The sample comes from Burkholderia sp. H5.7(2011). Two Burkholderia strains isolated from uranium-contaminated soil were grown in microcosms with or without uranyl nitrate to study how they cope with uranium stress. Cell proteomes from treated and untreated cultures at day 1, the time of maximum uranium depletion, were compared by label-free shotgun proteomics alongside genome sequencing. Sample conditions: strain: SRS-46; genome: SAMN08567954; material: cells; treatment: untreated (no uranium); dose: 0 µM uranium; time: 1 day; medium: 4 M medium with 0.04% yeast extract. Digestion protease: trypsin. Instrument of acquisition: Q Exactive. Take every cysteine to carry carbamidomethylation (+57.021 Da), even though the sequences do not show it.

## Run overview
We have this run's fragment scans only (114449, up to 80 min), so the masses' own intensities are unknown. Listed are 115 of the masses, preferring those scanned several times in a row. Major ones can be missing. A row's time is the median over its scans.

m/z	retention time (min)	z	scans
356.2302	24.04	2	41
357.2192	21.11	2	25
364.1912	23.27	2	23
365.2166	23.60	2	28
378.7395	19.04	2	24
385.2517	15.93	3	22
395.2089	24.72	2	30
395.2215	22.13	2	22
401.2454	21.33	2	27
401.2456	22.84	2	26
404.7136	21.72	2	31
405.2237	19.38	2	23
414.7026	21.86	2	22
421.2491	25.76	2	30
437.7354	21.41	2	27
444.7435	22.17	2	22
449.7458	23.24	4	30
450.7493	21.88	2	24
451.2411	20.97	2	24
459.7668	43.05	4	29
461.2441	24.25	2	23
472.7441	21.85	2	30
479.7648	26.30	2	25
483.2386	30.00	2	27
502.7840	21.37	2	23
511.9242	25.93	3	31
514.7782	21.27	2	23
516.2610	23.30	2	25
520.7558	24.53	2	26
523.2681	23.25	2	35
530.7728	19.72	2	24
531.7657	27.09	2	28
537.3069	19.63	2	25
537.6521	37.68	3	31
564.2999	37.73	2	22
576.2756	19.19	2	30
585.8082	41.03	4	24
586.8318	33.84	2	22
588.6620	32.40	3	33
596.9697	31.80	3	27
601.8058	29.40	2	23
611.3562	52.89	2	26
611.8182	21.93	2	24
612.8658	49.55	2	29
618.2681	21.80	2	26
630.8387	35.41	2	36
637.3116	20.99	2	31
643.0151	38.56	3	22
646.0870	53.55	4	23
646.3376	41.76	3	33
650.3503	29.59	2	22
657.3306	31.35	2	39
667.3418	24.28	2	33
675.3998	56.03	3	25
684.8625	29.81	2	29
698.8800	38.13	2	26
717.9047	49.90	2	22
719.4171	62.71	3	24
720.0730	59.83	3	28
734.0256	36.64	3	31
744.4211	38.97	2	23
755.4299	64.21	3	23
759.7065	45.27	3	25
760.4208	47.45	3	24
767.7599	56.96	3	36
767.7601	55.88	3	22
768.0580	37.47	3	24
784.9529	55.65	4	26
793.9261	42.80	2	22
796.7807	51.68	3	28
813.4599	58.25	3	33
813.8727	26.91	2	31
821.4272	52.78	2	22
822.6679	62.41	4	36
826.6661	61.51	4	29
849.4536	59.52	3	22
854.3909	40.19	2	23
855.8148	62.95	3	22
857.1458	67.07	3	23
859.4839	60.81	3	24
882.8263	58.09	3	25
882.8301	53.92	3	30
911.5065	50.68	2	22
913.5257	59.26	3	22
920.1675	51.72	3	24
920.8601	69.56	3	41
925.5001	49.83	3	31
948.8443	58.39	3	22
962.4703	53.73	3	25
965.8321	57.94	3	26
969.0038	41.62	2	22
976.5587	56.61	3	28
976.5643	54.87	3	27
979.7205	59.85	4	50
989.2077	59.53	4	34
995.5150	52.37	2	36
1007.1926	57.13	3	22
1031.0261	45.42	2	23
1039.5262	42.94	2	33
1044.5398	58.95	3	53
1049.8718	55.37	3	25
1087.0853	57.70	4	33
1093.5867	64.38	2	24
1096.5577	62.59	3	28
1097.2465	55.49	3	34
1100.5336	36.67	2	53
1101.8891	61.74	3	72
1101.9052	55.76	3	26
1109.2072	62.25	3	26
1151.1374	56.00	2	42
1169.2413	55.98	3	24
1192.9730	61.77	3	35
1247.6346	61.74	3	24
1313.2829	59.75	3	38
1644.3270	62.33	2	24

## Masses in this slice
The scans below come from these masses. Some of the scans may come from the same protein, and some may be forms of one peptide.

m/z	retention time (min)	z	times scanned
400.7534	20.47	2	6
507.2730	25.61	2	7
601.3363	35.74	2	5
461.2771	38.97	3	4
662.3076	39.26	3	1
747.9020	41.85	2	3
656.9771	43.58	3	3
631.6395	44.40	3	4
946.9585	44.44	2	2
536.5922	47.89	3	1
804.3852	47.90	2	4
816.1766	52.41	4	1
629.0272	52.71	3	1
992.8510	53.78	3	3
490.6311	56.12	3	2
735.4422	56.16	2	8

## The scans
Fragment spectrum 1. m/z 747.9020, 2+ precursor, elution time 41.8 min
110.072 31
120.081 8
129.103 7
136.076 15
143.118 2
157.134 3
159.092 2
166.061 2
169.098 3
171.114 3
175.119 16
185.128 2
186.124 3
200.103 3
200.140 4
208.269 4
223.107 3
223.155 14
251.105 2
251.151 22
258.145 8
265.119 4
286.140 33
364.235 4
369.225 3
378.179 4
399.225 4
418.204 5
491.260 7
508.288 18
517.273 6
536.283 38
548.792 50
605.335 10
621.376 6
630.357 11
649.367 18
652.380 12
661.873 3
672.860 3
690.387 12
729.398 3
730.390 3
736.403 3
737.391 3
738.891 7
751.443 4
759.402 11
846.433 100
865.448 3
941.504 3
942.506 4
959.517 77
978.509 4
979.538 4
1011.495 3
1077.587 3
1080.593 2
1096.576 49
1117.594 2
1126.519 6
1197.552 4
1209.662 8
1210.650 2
Labelled peaks:
H immonium	110.072
int. GL-CO	143.118
int. GL	171.114
y1	175.119
int. LH-CO	223.155
int. LH	251.151
a3	258.145
b3	286.140
int. LLH	364.235
b4	399.225
y3	418.204
a5	508.288
y4	517.273
b5	536.283
y9++	548.792
y10++	605.335
a6	621.376
y5	630.357
b6	649.367
y11++	661.873
y12++	690.387
b7	736.403
precursor-H2O++	738.891
y6	759.402
y7	846.433
b8	865.448
y8-H2O	941.504
y8	959.517
b10	1077.587
y9	1096.576
y10	1209.662
Top candidate: DGLLHISEIVNER 0.99

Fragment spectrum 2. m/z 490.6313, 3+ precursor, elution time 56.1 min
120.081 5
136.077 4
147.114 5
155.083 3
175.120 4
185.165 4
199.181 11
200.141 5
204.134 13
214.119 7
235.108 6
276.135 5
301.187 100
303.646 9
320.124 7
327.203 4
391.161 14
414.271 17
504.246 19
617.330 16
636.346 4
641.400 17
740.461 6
Labelled peaks:
F immonium	120.081
y1	147.114
int. PG	155.083
a2	199.181
y2	204.134
int. VN	214.119
int. FGA	276.135
y3	301.187
int. DFG	320.124
int. IVN	327.203
int. DFGA	391.161
y4	414.271
b6	617.330
y6	641.400
y7	740.461
Top candidate: LLDFGAIVNLLPGK 0.99

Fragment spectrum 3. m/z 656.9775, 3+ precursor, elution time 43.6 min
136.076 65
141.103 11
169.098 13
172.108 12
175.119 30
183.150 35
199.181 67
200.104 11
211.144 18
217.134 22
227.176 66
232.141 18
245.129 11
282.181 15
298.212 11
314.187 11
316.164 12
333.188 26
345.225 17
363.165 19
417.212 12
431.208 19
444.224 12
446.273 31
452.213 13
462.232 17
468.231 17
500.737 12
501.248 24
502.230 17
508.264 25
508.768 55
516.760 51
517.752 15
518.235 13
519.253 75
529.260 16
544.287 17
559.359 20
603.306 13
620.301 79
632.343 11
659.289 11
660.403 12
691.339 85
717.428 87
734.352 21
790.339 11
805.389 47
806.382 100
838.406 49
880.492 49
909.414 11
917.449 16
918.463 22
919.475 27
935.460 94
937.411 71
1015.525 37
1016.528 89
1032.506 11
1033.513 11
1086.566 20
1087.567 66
Labelled peaks:
Y immonium	136.076
y1	175.119
y2	232.141
y3-NH3	316.164
y3	333.188
int. PFAT	417.212
y4-H2O	444.224
y4	462.232
y9++	468.231
y5-NH3	502.230
y10++	516.760
y5	519.253
b4	529.260
y6	620.301
y7	691.339
y8	838.406
a7	909.414
y9-H2O	917.449
y9	935.460
b7	937.411
y10	1032.506
y10 iso1	1033.513
Top candidate: FMLHYNMPPFATGETGR 0.99
Further peaks fit a co-eluting peptide: LIAPIAMEEGLR/2 at m/z 656.87, with b2 227.176, b3 298.212, y3 345.225, y6 734.352, y7 805.389, y9 1015.525, y10 1086.566

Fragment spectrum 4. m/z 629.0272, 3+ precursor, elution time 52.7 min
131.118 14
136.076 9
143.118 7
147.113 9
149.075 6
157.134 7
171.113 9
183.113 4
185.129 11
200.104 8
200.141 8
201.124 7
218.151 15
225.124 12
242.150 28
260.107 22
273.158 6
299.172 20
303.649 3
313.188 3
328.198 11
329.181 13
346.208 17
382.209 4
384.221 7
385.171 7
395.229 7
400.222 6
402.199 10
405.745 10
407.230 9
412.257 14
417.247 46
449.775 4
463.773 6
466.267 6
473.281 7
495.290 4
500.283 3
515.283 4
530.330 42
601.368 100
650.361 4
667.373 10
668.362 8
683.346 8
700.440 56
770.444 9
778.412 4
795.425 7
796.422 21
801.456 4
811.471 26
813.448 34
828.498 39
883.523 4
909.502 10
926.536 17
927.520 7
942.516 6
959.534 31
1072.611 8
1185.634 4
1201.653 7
Labelled peaks:
int. GI-CO	143.118
y1	147.113
int. AL-CO	157.134
int. GI	171.113
int. AL	185.129
int. AQ	200.104
y2-H2O	200.141
y2-NH3	201.124
y2	218.151
b2-NH3	225.124
b2	242.150
int. MQ	260.107
int. TK[Carbamyl]	273.158
b3	299.172
int. LAQ	313.188
y3-H2O	328.198
y3-NH3	329.181
y3	346.208
b4-NH3	395.229
y4-NH3	400.222
int. TK[Carbamyl]E	402.199
b7++	407.230
b4	412.257
y4	417.247
b8++	463.773
b5-H2O	495.290
int. ITK[Carbamyl]E	515.283
y5	530.330
y6	601.368
b6-NH3	667.373
y7	700.440
b14++	770.444
b7-H2O	795.425
b7-NH3	796.422
y8-NH3	811.471
b7	813.448
y8	828.498
b8-NH3	909.502
b8	926.536
y9-NH3	942.516
y9	959.534
y10	1072.611
b10	1185.634
y11	1201.653
Top candidate: IQGITK[Carbamyl]EIMQVALAQAK 0.90

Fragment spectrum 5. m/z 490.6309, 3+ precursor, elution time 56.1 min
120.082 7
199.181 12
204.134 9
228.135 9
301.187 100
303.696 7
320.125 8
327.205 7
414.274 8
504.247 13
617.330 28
Same precursor as scan 2 and at about the same time. Recurring here: that scan's b6, y2, y3 and y4.
Labelled peaks:
F immonium	120.082
a2	199.181
y2	204.134
int. NL	228.135
y3	301.187
int. DFG	320.125
int. IVN	327.205
y4	414.274
b6	617.330
Top candidate: LLDFGAIVNLLPGK 0.90

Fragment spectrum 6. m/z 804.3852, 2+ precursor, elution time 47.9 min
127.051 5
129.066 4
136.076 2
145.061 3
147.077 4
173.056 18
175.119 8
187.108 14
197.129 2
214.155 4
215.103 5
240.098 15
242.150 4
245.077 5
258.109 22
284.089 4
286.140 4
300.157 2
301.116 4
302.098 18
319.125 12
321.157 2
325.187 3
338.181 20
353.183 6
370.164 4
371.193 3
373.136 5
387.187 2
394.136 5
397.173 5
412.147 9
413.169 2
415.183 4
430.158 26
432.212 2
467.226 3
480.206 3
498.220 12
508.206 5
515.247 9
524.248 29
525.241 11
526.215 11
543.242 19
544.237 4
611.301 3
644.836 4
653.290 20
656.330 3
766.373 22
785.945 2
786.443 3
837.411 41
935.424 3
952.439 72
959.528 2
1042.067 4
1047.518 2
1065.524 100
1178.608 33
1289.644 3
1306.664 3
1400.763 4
Labelled peaks:
Y immonium	136.076
a2	145.061
b2	173.056
y1	175.119
int. QI-CO	214.155
int. EQ-H2O	240.098
int. QI	242.150
int. DE	245.077
int. EQ	258.109
b3-H2O	284.089
int. IDA	300.157
b3	302.098
y2-NH3	321.157
y2	338.181
int. EQI-H2O	353.183
int. EQI	371.193
int. DEQ	373.136
b4-H2O	412.147
b4	430.158
y3	467.226
a5	515.247
y4	524.248
b5-NH3	526.215
b5	543.242
y11-H2O++	644.836
y5	653.290
b6	656.330
y6	766.373
y7	837.411
y8	952.439
y9-H2O	1047.518
y9	1065.524
y10	1178.608
y11-NH3	1289.644
y11	1306.664
Top candidate: GDEQIIDALEGEYR 0.99

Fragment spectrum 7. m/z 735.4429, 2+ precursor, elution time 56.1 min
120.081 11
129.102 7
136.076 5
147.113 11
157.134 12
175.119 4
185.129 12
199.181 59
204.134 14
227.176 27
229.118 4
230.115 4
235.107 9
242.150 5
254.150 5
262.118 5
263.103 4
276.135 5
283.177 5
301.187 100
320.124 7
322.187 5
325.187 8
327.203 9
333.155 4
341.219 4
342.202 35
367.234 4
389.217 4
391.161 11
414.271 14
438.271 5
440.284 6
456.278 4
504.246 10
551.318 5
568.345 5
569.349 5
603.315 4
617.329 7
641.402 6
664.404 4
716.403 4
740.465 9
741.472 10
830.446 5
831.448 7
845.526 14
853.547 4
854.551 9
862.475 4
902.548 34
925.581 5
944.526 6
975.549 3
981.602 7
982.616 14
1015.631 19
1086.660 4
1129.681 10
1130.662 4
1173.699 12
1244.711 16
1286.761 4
The same neutral mass as scan 5, in a different charge state and at about the same time. The peaks in common include scan 5's b6, y2, y3 and y4.
Labelled peaks:
F immonium	120.081
y1-H2O	129.102
y1	147.113
int. AI-CO	157.134
int. AI	185.129
a2	199.181
y2	204.134
b2	227.176
int. LD	229.118
int. DF-CO	235.107
int. GAI	242.150
int. DF	263.103
int. FGA	276.135
y3-H2O	283.177
y3	301.187
int. DFG	320.124
int. IVN	327.203
int. NLL	341.219
b3	342.202
int. FGAI	389.217
int. DFGA	391.161
y4	414.271
int. NLLP	438.271
int. IVNL	440.284
b6	617.329
y6	641.402
y7	740.465
y8	853.547
y10	981.602
Top candidate: LLDFGAIVNLLPGK 0.99

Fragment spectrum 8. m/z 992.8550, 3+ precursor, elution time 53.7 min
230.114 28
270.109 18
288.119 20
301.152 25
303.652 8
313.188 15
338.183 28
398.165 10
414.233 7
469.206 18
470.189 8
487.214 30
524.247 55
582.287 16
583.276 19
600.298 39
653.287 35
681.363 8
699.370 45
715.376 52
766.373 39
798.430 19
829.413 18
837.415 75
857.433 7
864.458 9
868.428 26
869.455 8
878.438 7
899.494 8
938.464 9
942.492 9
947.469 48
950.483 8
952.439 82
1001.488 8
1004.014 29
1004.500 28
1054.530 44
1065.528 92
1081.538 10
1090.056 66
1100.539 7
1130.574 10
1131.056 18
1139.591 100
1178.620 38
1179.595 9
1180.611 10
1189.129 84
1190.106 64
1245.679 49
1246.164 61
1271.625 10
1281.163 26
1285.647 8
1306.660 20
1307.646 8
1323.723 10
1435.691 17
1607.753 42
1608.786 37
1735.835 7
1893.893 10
Relative to scan 6, this peptide measures about 1368.79 Da heavier. The peaks in common include that scan's y4, y5, y6, y7, y8, y9, y10 and y11.
Labelled peaks:
int. TQ	230.114
b3-H2O	270.109
b3	288.119
int. TQA	301.152
int. QAL	313.188
y2	338.183
b4-H2O	398.165
int. TQAL	414.233
b5-H2O	469.206
b5-NH3	470.189
b5	487.214
y4	524.247
b6-H2O	582.287
b6-NH3	583.276
b6	600.298
y5	653.287
b7-H2O	681.363
b7	699.370
y6	766.373
b8	798.430
y7	837.415
y15++	868.428
y17-H2O++	938.464
y17++	947.469
y8	952.439
y18++	1004.014
y19++	1054.530
y9	1065.528
y20-NH3++	1081.538
y20++	1090.056
y21-H2O++	1130.574
y21-NH3++	1131.056
y21++	1139.591
y10	1178.620
y22-NH3++	1180.611
y22++	1189.129
y23++	1245.679
y24++	1281.163
y11	1306.660
y12	1435.691
y14	1607.753
y15	1735.835
y17	1893.893
Top candidate: GETQALVVATLGTKGDEQIIDALEGEYR 0.90

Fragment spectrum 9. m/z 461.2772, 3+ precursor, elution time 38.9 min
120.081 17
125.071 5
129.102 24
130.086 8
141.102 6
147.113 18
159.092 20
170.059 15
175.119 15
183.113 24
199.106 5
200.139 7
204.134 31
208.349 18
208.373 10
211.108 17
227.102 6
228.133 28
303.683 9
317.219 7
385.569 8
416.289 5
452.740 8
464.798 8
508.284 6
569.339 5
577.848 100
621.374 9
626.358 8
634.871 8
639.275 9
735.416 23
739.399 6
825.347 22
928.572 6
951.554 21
Labelled peaks:
y1-H2O	129.102
y1-NH3	130.086
y1	147.113
int. PE-CO	199.106
a2	200.139
y2	204.134
b2-NH3	211.108
int. PE	227.102
b2	228.133
y3	317.219
y10+++	385.569
y4	416.289
y8++	464.798
y10-NH3++	569.339
y10++	577.848
y11-NH3++	626.358
y11++	634.871
Top candidate: INPEKIRDVIGK 0.99

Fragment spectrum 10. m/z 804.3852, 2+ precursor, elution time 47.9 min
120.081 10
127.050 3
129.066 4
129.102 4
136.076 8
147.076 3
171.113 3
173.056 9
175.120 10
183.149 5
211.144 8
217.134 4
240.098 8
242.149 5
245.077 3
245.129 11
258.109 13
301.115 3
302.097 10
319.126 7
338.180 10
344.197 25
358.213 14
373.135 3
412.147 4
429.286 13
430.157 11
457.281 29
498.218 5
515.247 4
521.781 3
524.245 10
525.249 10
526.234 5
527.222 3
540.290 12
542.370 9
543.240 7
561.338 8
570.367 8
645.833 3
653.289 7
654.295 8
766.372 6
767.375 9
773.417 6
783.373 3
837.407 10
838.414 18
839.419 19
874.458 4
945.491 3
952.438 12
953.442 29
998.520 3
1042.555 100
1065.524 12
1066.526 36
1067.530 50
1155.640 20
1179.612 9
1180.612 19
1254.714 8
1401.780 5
Same precursor as scan 6 and at about the same time. Recurring here: that scan's y1, y2, y4, y5, y6, y7, y8 and y9.
Labelled peaks:
Y immonium	136.076
b2	173.056
y1	175.120
b3	302.097
y2	338.180
int. DEQ	373.135
b4-H2O	412.147
b4	430.157
a5	515.247
y4	524.245
b5	543.240
y5	653.289
y6	766.372
y7	837.407
y8	952.438
y9	1065.524
Top candidate: GDEQIIDALEGEYR 0.99

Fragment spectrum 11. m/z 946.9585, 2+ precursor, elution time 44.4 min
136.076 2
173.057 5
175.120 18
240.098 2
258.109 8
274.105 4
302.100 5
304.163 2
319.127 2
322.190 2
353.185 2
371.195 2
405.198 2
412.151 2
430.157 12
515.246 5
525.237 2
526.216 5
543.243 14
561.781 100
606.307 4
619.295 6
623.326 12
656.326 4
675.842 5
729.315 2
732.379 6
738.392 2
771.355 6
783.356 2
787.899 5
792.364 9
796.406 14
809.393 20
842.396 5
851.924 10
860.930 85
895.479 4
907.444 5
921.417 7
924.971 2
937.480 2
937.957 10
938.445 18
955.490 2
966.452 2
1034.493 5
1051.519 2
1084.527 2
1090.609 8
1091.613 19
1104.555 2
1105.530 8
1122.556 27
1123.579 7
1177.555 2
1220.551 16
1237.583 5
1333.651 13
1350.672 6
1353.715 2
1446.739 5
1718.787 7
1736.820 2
Relative to scan 6, this peptide measures about 285.15 Da heavier. Shared peaks include scan 6's b2, b3, b4, b5, b6 and y1. Shifted by that mass: scan 6's y2 to 623.326 (y4 here), y4 to 809.393 (y6 here), y5 to 938.445 (y7 here), y6 to 1051.519 (y8 here), y7 to 1122.556 (y9 here).
Labelled peaks:
Y immonium	136.076
b2	173.057
y1	175.120
int. EQ-H2O	240.098
int. EQ	258.109
a3	274.105
b3	302.100
y2	304.163
int. EQI-H2O	353.185
int. EQI	371.195
b4-H2O	412.151
b4	430.157
a5	515.246
b5-H2O	525.237
b5-NH3	526.216
b5	543.243
y9++	561.781
y4-NH3	606.307
y10++	619.295
y4	623.326
b6	656.326
y11++	675.842
y12++	732.379
b7	771.355
y13-NH3++	787.899
y6-NH3	792.364
y13++	796.406
y6	809.393
b8	842.396
y14-H2O++	851.924
y14++	860.930
y7-NH3	921.417
precursor-H2O++	937.957
y7	938.445
b9	955.490
y8-NH3	1034.493
y8	1051.519
b10	1084.527
y9-H2O	1104.555
y9-NH3	1105.530
y9	1122.556
y10-NH3	1220.551
y10	1237.583
y11-NH3	1333.651
y11	1350.672
y12-NH3	1446.739
b15	1718.787
Top candidate: GDEQIIDALEGEYRER 0.99

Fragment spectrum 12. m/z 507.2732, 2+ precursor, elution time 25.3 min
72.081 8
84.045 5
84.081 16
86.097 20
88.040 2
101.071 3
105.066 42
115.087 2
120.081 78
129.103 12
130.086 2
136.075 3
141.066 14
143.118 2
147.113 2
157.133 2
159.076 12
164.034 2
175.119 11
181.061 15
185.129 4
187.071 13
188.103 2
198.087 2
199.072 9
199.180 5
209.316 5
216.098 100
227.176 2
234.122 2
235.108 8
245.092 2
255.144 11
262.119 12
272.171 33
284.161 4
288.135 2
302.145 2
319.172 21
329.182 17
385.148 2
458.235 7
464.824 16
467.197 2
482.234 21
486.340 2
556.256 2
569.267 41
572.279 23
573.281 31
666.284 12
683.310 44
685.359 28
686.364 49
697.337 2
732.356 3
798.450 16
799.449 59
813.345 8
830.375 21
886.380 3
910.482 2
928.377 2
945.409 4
Labelled peaks:
E-H2O immonium	84.045
L/I immonium	86.097
Q immonium	101.071
y1	175.119
a2	188.103
b2-H2O	198.087
b2-NH3	199.072
b2	216.098
y2-NH3	255.144
y2	272.171
b3	329.182
y4	458.235
y5	572.279
y6	685.359
y7	798.450
Top candidate: SQILNGEPR 0.99

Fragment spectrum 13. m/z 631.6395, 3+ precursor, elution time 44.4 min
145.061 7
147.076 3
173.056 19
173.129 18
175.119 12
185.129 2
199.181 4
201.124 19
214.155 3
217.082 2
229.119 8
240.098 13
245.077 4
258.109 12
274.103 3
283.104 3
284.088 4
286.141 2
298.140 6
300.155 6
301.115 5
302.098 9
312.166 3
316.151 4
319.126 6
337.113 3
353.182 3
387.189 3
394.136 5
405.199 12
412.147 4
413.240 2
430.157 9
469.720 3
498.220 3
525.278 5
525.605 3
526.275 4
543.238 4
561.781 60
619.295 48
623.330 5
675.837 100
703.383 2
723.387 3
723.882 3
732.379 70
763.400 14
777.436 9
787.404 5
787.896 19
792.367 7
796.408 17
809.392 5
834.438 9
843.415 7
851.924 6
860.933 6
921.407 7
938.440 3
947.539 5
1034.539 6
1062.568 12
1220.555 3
The same neutral mass as scan 11, in a different charge state and at about the same time. The peaks in common include that scan's y6, y7, y9++, y10++, y11++, y12++, y13++ and y14++.
Labelled peaks:
a2	145.061
b2	173.056
y1	175.119
int. AL	185.129
int. ID-CO	201.124
int. DE-CO	217.082
int. ID	229.119
int. EQ-H2O	240.098
int. DE	245.077
int. EQ	258.109
a3	274.103
b3-H2O	284.088
int. IDA	300.155
b3	302.098
y4++	312.166
y6++	405.199
b4-H2O	412.147
int. IIDA	413.240
b4	430.157
y7++	469.720
b5	543.238
y9++	561.781
y10++	619.295
y4	623.330
y11++	675.837
y12++	732.379
y13-H2O++	787.404
y13-NH3++	787.896
y6-NH3	792.367
y13++	796.408
y6	809.392
y14-H2O++	851.924
y14++	860.933
y7-NH3	921.407
y7	938.440
y10-NH3	1220.555
Top candidate: GDEQIIDALEGEYRER 0.99

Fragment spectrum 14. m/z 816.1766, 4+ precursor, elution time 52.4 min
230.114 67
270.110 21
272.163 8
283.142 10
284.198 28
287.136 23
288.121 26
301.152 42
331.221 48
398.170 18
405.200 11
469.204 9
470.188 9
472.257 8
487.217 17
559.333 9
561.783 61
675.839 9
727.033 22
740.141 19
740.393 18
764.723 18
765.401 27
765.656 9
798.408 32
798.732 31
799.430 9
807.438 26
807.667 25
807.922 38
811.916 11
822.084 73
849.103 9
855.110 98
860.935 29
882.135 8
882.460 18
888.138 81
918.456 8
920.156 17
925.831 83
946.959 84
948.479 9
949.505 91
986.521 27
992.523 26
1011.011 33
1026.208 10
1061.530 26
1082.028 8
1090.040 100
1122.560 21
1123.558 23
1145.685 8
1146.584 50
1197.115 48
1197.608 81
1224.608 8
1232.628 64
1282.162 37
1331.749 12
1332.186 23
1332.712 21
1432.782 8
Relative to scan 8, this peptide measures about 285.13 Da heavier. The peaks in common include scan 8's b3 and b5. Shifted by that mass, divided by the ion's charge: that scan's y7 to 1122.560 (y9 here), y15++ to 1011.011 (y17++ here), y17++ to 1090.040 (y19++ here), y18++ to 1146.584 (y20++ here), y19++ to 1197.115 (y21++ here).
Labelled peaks:
int. TQ	230.114
b3-H2O	270.110
int. VAT	272.163
int. TQA-H2O	283.142
int. ALV	284.198
y2-NH3	287.136
b3	288.121
int. TQA	301.152
b4-H2O	398.170
y6++	405.200
b5-H2O	469.204
b5-NH3	470.188
b5	487.217
y9++	561.783
y11++	675.839
y19+++	727.033
y20+++	764.723
y21+++	798.408
precursor-NH3++++	811.916
y22+++	822.084
y23+++	855.110
y14++	860.935
y24+++	888.138
y15++	918.456
y25+++	925.831
y16++	946.959
y26+++	949.505
y17++	1011.011
y18++	1061.530
y19++	1090.040
y9	1122.560
y9 iso1	1123.558
y20++	1146.584
y21++	1197.115
y21++ iso1	1197.608
y22++	1232.628
y23++	1282.162
Top candidate: GETQALVVATLGTKGDEQIIDALEGEYRER 0.99

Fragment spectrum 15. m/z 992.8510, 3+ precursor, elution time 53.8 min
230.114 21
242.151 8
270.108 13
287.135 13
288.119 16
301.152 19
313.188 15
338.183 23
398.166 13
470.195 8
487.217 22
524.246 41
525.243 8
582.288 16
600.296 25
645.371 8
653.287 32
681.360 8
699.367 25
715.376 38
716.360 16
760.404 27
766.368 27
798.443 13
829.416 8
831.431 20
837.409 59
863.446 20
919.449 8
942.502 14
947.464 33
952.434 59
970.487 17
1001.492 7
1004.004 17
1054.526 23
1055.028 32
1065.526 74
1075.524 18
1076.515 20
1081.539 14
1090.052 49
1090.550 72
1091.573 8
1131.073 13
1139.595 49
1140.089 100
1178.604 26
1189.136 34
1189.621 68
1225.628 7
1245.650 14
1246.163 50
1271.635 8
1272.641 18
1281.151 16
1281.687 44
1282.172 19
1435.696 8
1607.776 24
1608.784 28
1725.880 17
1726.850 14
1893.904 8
Same precursor as scan 8 and at about the same time. The peaks in common include scan 8's y17, y17++, y18++, y19++, y20++, y21++, y22++ and y24++.
Labelled peaks:
int. TQ	230.114
int. QI	242.151
b3-H2O	270.108
b3	288.119
int. TQA	301.152
int. QAL	313.188
y2	338.183
b4-H2O	398.166
b5-NH3	470.195
b5	487.217
y4	524.246
b6-H2O	582.288
b6	600.296
y5	653.287
b7-H2O	681.360
b7	699.367
y6	766.368
b8	798.443
y7	837.409
y17++	947.464
y8	952.434
y18++	1004.004
y19++	1054.526
y19++ iso1	1055.028
y9	1065.526
y20-NH3++	1081.539
y20++	1090.052
y20++ iso1	1090.550
y21-NH3++	1131.073
y21++	1139.595
y21++ iso1	1140.089
y10	1178.604
y22++	1189.136
y23++	1245.650
y24-NH3++	1272.641
y24++	1281.151
y12	1435.696
y14	1607.776
y14 iso1	1608.784
y17	1893.904
Top candidate: GETQALVVATLGTKGDEQIIDALEGEYR 0.99

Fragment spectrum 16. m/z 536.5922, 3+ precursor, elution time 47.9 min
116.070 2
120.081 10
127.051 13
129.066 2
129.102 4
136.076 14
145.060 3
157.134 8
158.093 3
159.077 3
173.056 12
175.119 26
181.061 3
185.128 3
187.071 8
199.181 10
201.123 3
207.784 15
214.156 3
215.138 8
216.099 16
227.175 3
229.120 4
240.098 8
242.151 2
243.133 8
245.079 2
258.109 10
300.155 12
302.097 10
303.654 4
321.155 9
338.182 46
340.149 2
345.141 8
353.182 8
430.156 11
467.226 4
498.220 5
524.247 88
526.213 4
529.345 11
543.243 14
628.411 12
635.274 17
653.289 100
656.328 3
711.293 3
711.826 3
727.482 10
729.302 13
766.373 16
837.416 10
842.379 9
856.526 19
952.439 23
Same neutral mass as scan 6, in a different charge state and at about the same time. Recurring here: that scan's y1, y2, y3, y4, y5, y6, y7 and y8.
Labelled peaks:
Y immonium	136.076
a2	145.060
int. AL-CO	157.134
y1-NH3	158.093
int. DA-CO	159.077
b2	173.056
y1	175.119
int. AL	185.128
int. DA	187.071
int. II-CO	199.181
int. ID-CO	201.123
int. QI-CO	214.156
int. LE-CO	215.138
int. II	227.175
int. ID	229.120
int. EQ-H2O	240.098
int. QI	242.151
int. LE	243.133
int. DE	245.079
int. EQ	258.109
int. IDA	300.155
b3	302.097
y2-NH3	321.155
y2	338.182
b4	430.156
y3	467.226
y4	524.247
b5-NH3	526.213
b5	543.243
y5-H2O	635.274
y5	653.289
b6	656.328
y6	766.373
y7	837.416
y8	952.439
Top candidate: GDEQIIDALEGEYR 0.99

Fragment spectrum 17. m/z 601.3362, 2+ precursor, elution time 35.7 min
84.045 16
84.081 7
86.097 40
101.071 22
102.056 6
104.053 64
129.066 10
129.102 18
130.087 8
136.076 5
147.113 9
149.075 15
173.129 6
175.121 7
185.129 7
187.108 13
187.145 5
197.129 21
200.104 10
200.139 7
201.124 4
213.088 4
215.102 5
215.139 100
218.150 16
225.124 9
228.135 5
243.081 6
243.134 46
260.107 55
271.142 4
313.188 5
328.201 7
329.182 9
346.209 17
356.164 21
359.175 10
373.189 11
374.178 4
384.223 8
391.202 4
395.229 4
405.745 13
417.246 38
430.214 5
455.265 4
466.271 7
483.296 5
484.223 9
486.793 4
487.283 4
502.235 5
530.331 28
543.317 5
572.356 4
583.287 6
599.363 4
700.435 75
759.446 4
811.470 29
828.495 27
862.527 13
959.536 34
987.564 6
Compared with scan 4, the neutral mass is about 683.40 Da lighter. Recurring here: scan 4's y1, y2, y3, y4, y5, y7, y8 and y9. Moved by the same mass: scan 4's b8 to 243.134 (b2 here), b10 to 502.235 (b4 here).
Labelled peaks:
E-H2O immonium	84.045
K-NH3 immonium	84.081
L/I immonium	86.097
Q immonium	101.071
a1	102.056
M immonium	104.053
y1-H2O	129.102
y1-NH3	130.087
y1	147.113
int. AL	185.129
int. AQ	200.104
y2-H2O	200.139
y2-NH3	201.124
a2	215.139
y2	218.150
b2-H2O	225.124
int. QV	228.135
b2	243.134
int. MQ	260.107
int. AQA	271.142
int. LAQ	313.188
y3-H2O	328.201
y3-NH3	329.182
y3	346.209
b3-H2O	356.164
int. MQV	359.175
int. IMQ	373.189
b3	374.178
int. ALAQ	384.223
y4	417.246
int. MQVA	430.214
b4-H2O	484.223
b4	502.235
y5	530.331
b5-H2O	583.287
y7	700.435
y8-NH3	811.470
y8	828.495
y9	959.536
Top candidate: EIMQVALAQAK 0.99

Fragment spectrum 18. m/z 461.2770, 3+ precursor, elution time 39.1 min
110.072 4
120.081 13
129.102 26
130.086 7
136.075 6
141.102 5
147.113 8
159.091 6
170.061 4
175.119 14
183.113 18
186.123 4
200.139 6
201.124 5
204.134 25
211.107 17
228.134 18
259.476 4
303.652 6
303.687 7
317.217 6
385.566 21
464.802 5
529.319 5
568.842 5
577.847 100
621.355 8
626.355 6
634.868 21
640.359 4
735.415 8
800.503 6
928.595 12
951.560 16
Same precursor as scan 9 and at about the same time. Shared peaks include that scan's b2, y1, y2, y3, y8++, y10++, y10+++ and y11++.
Labelled peaks:
y1-H2O	129.102
y1-NH3	130.086
y1	147.113
y2-H2O	186.123
a2	200.139
y2	204.134
b2-NH3	211.107
b2	228.134
y3	317.217
y10+++	385.566
y8++	464.802
y9++	529.319
y10-H2O++	568.842
y10++	577.847
y11-NH3++	626.355
y11++	634.868
y7	800.503
y8	928.595
Top candidate: INPEKIRDVIGK 0.99

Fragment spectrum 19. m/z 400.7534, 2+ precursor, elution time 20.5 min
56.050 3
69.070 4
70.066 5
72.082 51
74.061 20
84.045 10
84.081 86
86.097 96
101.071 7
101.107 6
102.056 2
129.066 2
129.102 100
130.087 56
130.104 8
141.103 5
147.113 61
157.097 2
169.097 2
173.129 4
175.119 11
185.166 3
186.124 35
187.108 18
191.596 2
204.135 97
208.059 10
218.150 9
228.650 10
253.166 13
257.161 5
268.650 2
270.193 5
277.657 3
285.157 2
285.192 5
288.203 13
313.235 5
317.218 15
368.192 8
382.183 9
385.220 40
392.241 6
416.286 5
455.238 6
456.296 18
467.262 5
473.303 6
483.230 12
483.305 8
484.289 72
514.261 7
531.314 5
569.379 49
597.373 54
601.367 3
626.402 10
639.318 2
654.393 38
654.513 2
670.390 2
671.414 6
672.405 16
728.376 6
Against scan 18, the neutral mass is about 581.32 Da lighter. Recurring here: scan 18's y1, y2 and y3.
Labelled peaks:
V immonium	72.082
K-NH3 immonium	84.081
L/I immonium	86.097
K immonium	101.107
y1-H2O	129.102
y1-NH3	130.087
y1-H2O iso1	130.104
y1	147.113
y2-H2O	186.124
y2-NH3	187.108
y2	204.135
b2-NH3	253.166
b2	270.193
y3	317.218
b3-NH3	368.192
b3	385.220
precursor-NH3++	392.241
y4	416.286
a4	456.296
b4-NH3	467.262
b4	484.289
y5	531.314
a5	569.379
b5	597.373
a6	626.402
b6	654.393
y6-NH3	670.390
Top candidate: IRDVIGK 0.98

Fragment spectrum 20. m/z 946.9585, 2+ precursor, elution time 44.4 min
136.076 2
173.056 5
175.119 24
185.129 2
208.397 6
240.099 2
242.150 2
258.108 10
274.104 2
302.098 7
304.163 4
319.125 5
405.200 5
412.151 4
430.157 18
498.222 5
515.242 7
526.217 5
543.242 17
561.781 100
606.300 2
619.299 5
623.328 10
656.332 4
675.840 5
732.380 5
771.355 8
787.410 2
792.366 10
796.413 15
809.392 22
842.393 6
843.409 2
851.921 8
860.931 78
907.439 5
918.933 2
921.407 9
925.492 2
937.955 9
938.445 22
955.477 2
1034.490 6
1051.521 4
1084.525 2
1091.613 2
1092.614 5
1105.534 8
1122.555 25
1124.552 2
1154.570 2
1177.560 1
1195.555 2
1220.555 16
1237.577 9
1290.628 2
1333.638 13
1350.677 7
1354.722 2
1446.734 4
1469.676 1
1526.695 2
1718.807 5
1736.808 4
The same precursor as scan 11 and at about the same time. The peaks in common include scan 11's y9++, y10, y10++, y11, y11++, y12++, y13++ and y14++.
Labelled peaks:
Y immonium	136.076
b2	173.056
y1	175.119
int. AL	185.129
int. EQ-H2O	240.099
int. QI	242.150
int. EQ	258.108
a3	274.104
b3	302.098
y2	304.163
b4-H2O	412.151
b4	430.157
b5-NH3	526.217
b5	543.242
y9++	561.781
y4-NH3	606.300
y10++	619.299
y4	623.328
b6	656.332
y11++	675.840
y12++	732.380
b7	771.355
y13-H2O++	787.410
y6-NH3	792.366
y13++	796.413
y6	809.392
b8	842.393
y14-H2O++	851.921
y14++	860.931
y7-NH3	921.407
precursor-H2O++	937.955
y7	938.445
b9	955.477
y8-NH3	1034.490
y8	1051.521
b10	1084.525
y9-NH3	1105.534
y9	1122.555
y10-NH3	1220.555
y10	1237.577
y11-NH3	1333.638
y11	1350.677
y12-NH3	1446.734
b15	1718.807
Top candidate: GDEQIIDALEGEYRER 0.99

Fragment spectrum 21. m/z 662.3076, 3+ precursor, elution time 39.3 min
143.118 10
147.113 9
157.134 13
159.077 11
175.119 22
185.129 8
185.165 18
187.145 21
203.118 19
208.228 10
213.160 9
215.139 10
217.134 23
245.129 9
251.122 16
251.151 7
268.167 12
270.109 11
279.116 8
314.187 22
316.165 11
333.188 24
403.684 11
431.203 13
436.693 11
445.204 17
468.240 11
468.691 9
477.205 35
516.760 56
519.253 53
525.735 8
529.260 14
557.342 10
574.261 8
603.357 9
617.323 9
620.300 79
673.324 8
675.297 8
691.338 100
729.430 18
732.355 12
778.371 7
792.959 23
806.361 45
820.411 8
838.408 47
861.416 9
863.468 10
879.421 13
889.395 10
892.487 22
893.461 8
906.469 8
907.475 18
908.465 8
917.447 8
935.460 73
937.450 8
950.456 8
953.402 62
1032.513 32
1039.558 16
Against scan 3, this peptide measures about 15.99 Da heavier. Recurring here: that scan's y3, y5, y6, y7, y8, y9, y10 and y10++. Shifted by that mass: that scan's b7 to 953.402.
Labelled peaks:
int. TG	159.077
y1	175.119
int. PF-CO	217.134
int. PF	245.129
a2	251.122
int. LH	251.151
b2	279.116
y3-NH3	316.165
y3	333.188
b6++	403.684
y4-NH3	445.204
b7-NH3++	468.691
b7++	477.205
y10++	516.760
y5	519.253
b8++	525.735
b4	529.260
b9++	574.261
y6	620.300
y7-H2O	673.324
y7	691.338
a6	778.371
b6	806.361
y8	838.408
y9-H2O	917.447
y9	935.460
b7	953.402
y10	1032.513
Top candidate: FMLHYNM[Oxidation]PPFATGETGR 0.99
Further peaks fit a co-eluting peptide: VSVFYTAPTAIR/2 at m/z 662.87, with y5 557.342, y7 729.430, y8 892.487, y9 1039.558

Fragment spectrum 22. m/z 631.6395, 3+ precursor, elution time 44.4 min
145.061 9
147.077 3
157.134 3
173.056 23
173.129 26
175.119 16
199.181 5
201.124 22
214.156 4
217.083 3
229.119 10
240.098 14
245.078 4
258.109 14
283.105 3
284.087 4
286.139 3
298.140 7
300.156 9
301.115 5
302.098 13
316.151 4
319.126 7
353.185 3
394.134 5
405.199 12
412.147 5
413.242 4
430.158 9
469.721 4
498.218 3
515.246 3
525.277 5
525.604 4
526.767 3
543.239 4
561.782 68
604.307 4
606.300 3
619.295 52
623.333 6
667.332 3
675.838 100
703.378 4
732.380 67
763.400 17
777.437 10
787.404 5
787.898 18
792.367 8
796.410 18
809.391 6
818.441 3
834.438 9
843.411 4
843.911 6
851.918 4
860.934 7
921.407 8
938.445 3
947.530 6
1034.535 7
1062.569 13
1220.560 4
Same precursor as scan 13 and at about the same time. Shared peaks include scan 13's y6++, y7++, y9++, y10++, y11++, y12++, y13++ and y14++.
Labelled peaks:
a2	145.061
b2	173.056
y1	175.119
int. ID-CO	201.124
int. DE-CO	217.083
int. ID	229.119
int. EQ-H2O	240.098
int. DE	245.078
int. EQ	258.109
b3-H2O	284.087
int. IDA	300.156
b3	302.098
y6++	405.199
b4-H2O	412.147
int. IIDA	413.242
b4	430.158
y7++	469.721
a5	515.246
b5	543.239
y9++	561.782
y4-NH3	606.300
y10++	619.295
y4	623.333
y11++	675.838
y12++	732.380
y13-H2O++	787.404
y13-NH3++	787.898
y6-NH3	792.367
y13++	796.410
y6	809.391
y14-H2O++	851.918
y14++	860.934
y7-NH3	921.407
y10-NH3	1220.560
Top candidate: GDEQIIDALEGEYRER 0.99

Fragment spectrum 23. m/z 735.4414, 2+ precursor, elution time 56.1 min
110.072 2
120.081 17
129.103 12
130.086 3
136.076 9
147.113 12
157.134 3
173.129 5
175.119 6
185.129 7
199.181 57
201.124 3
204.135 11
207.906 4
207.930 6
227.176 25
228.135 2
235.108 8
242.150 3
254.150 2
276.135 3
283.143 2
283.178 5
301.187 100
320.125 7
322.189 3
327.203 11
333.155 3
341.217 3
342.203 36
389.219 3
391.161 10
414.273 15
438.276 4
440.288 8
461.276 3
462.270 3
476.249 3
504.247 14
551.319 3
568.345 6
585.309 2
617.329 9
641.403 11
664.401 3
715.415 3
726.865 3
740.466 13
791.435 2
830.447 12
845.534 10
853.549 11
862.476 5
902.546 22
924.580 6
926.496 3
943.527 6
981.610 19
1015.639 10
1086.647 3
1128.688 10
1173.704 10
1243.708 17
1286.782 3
The same neutral mass as scan 5, in a different charge state and at about the same time. Recurring here: that scan's b6, y2, y3 and y4.
Labelled peaks:
F immonium	120.081
y1-H2O	129.103
y1-NH3	130.086
y1	147.113
int. AI-CO	157.134
int. AI	185.129
a2	199.181
y2	204.135
b2	227.176
int. NL	228.135
int. GAI	242.150
int. FGA	276.135
y3-H2O	283.178
y3	301.187
int. DFG	320.125
int. IVN	327.203
int. NLL	341.217
b3	342.203
int. FGAI	389.219
int. DFGA	391.161
y4	414.273
int. IVNL	440.288
b6	617.329
y6	641.403
y7	740.466
y8	853.549
y9	924.580
b9-NH3	926.496
b9	943.527
y10	981.610
y11	1128.688
y12	1243.708
Top candidate: LLDFGAIVNLLPGK 0.99

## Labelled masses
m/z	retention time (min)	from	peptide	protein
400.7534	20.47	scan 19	IRDVIGK	pnp
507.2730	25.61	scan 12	SQILNGEPR	pnp
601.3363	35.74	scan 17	EIMQVALAQAK	pnp
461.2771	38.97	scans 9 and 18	INPEKIRDVIGK	pnp
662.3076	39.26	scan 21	FMLHYNM[Oxidation]PPFATGETGR	pnp
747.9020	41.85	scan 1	DGLLHISEIVNER	pnp
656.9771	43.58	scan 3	FMLHYNMPPFATGETGR	pnp
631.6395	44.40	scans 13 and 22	GDEQIIDALEGEYRER	pnp
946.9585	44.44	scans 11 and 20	GDEQIIDALEGEYRER	pnp
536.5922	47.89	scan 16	GDEQIIDALEGEYR	pnp
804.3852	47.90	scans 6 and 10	GDEQIIDALEGEYR	pnp
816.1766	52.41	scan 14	GETQALVVATLGTKGDEQIIDALEGEYRER	pnp
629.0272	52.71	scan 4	IQGITK[Carbamyl]EIMQVALAQAK	pnp
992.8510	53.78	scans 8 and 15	GETQALVVATLGTKGDEQIIDALEGEYR	pnp
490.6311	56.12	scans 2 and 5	LLDFGAIVNLLPGK	pnp
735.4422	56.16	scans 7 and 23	LLDFGAIVNLLPGK	pnp

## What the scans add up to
- Scans 1, 2, 3, 4, 5, 6, 7, 8, 9, 10, 11, 12, 13, 14, 15, 16, 17, 18, 19, 20, 21, 22 and 23: 12 peptides of Polyribonucleotide nucleotidyltransferase (pnp, A0A0J5WN52, Burkholderia cepacia). These scans cover residues 314-322, 353-399, 518-534, 567-578 and 639-665 of its 715 residues.